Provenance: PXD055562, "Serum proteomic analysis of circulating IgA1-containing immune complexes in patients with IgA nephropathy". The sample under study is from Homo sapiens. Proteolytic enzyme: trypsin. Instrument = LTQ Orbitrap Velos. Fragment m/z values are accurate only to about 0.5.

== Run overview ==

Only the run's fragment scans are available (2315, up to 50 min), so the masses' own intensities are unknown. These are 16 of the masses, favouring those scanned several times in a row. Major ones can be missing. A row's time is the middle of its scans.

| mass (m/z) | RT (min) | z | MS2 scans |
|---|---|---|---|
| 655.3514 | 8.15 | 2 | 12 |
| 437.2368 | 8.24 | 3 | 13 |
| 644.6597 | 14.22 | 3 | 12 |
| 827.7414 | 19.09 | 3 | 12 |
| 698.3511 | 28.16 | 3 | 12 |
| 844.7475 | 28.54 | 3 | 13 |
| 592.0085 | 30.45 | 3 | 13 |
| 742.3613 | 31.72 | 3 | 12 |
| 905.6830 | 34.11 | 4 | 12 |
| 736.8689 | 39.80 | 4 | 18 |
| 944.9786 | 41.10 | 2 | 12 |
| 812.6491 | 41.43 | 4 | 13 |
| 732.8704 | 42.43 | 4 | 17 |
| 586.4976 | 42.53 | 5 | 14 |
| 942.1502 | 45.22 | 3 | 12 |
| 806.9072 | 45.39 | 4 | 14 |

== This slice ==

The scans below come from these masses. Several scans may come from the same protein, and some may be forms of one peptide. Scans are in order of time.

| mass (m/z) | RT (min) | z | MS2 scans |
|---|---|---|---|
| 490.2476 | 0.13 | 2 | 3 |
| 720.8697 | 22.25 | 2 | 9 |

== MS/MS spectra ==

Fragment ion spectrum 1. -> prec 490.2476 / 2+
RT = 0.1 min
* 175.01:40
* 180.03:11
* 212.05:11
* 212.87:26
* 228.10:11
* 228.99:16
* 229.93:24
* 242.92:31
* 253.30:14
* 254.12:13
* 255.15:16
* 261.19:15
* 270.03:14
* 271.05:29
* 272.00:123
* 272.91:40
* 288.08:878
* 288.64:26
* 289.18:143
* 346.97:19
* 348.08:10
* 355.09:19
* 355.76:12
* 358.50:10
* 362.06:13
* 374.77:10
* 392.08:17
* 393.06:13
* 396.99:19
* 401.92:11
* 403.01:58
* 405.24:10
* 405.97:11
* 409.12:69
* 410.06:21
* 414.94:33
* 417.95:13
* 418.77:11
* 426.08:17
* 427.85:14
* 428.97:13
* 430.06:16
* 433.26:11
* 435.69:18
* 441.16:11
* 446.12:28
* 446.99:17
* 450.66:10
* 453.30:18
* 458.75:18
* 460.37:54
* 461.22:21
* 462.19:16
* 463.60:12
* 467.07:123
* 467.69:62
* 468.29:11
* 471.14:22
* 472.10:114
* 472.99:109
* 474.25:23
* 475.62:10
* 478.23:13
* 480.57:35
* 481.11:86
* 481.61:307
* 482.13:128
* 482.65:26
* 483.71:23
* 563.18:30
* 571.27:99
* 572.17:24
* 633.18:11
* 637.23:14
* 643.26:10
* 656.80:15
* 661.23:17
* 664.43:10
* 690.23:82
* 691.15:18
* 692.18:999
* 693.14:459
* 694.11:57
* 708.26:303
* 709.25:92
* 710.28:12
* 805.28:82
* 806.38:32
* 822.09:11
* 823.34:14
Candidate peptides:
#1 MGTTEATLR (35%)
From: Caytaxin (ATCAY, Q86WG3), if the peptide is right
Explained peaks: 692.18 b7, 288.08 y2, 693.14 b7 isotope, 481.61 precursor-H2O++, 482.13 precursor-NH3++, 272.00 b3-H2O, 571.27 y5-H2O, 805.28 b8, 690.23 y6, 175.01 y1, 806.38 b8 isotope, 563.18 a6, 271.05 y2-NH3, 691.15 y6 isotope

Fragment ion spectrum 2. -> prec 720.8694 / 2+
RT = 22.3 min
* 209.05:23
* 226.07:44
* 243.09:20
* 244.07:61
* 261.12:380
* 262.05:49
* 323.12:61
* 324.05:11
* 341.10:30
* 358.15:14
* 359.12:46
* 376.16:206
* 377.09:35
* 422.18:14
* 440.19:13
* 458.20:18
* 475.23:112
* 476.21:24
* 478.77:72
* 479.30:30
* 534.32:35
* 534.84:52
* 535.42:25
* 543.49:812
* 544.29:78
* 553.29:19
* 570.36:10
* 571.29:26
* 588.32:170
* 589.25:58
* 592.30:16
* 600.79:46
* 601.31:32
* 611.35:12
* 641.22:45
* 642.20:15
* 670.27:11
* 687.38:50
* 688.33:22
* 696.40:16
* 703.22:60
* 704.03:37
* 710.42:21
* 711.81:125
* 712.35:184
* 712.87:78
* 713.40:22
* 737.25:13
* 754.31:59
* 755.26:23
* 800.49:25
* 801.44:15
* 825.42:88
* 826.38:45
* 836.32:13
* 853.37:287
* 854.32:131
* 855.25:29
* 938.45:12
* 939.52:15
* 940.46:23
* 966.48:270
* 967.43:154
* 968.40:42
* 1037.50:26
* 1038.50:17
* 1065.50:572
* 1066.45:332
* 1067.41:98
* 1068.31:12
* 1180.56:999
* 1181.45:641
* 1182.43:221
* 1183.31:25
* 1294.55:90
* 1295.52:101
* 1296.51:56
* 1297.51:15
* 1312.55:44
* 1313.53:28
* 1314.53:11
Candidate peptides:
#1 EQDKAPVADDKPK (55%)
From: Protein piccolo (PCLO, Q9Y6V0), if the peptide is right
Explained peaks: 1180.56 b11-NH3, 1181.45 b11-NH3 isotope, 711.81 precursor-H2O++, 1294.55 b12, 244.07 y2, 754.31 y7-H2O, 534.84 y10++, 226.07 y2-H2O, 755.26 y7-H2O isotope, 940.46 y9

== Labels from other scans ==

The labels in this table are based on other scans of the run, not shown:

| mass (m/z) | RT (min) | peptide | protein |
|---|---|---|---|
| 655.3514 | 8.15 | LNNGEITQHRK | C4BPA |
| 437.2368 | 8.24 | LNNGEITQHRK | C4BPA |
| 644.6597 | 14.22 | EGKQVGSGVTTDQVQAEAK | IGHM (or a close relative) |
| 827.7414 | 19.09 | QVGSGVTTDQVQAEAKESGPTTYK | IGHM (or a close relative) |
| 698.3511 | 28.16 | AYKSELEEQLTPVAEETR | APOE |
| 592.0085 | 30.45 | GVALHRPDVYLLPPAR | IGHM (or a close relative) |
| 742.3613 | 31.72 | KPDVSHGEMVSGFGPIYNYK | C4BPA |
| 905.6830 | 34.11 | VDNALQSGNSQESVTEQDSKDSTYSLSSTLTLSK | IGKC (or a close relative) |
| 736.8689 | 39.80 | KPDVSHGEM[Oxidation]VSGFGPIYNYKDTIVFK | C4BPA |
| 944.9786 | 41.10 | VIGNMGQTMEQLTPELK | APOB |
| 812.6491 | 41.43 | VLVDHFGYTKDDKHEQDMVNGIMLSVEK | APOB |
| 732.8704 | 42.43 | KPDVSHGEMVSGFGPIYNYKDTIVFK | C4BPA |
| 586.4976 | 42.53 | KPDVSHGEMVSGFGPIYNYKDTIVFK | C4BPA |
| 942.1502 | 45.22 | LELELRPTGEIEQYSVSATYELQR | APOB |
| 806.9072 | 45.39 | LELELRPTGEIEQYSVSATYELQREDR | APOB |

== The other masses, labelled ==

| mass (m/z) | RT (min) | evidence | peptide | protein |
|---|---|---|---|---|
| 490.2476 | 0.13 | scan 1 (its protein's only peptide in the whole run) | MGTTEATLR (only a guess) | ATCAY, if the peptide is right (rests on one peptide) |
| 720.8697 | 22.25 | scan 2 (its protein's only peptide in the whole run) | EQDKAPVADDKPK (uncertain) | PCLO, if the peptide is right (rests on one peptide) |
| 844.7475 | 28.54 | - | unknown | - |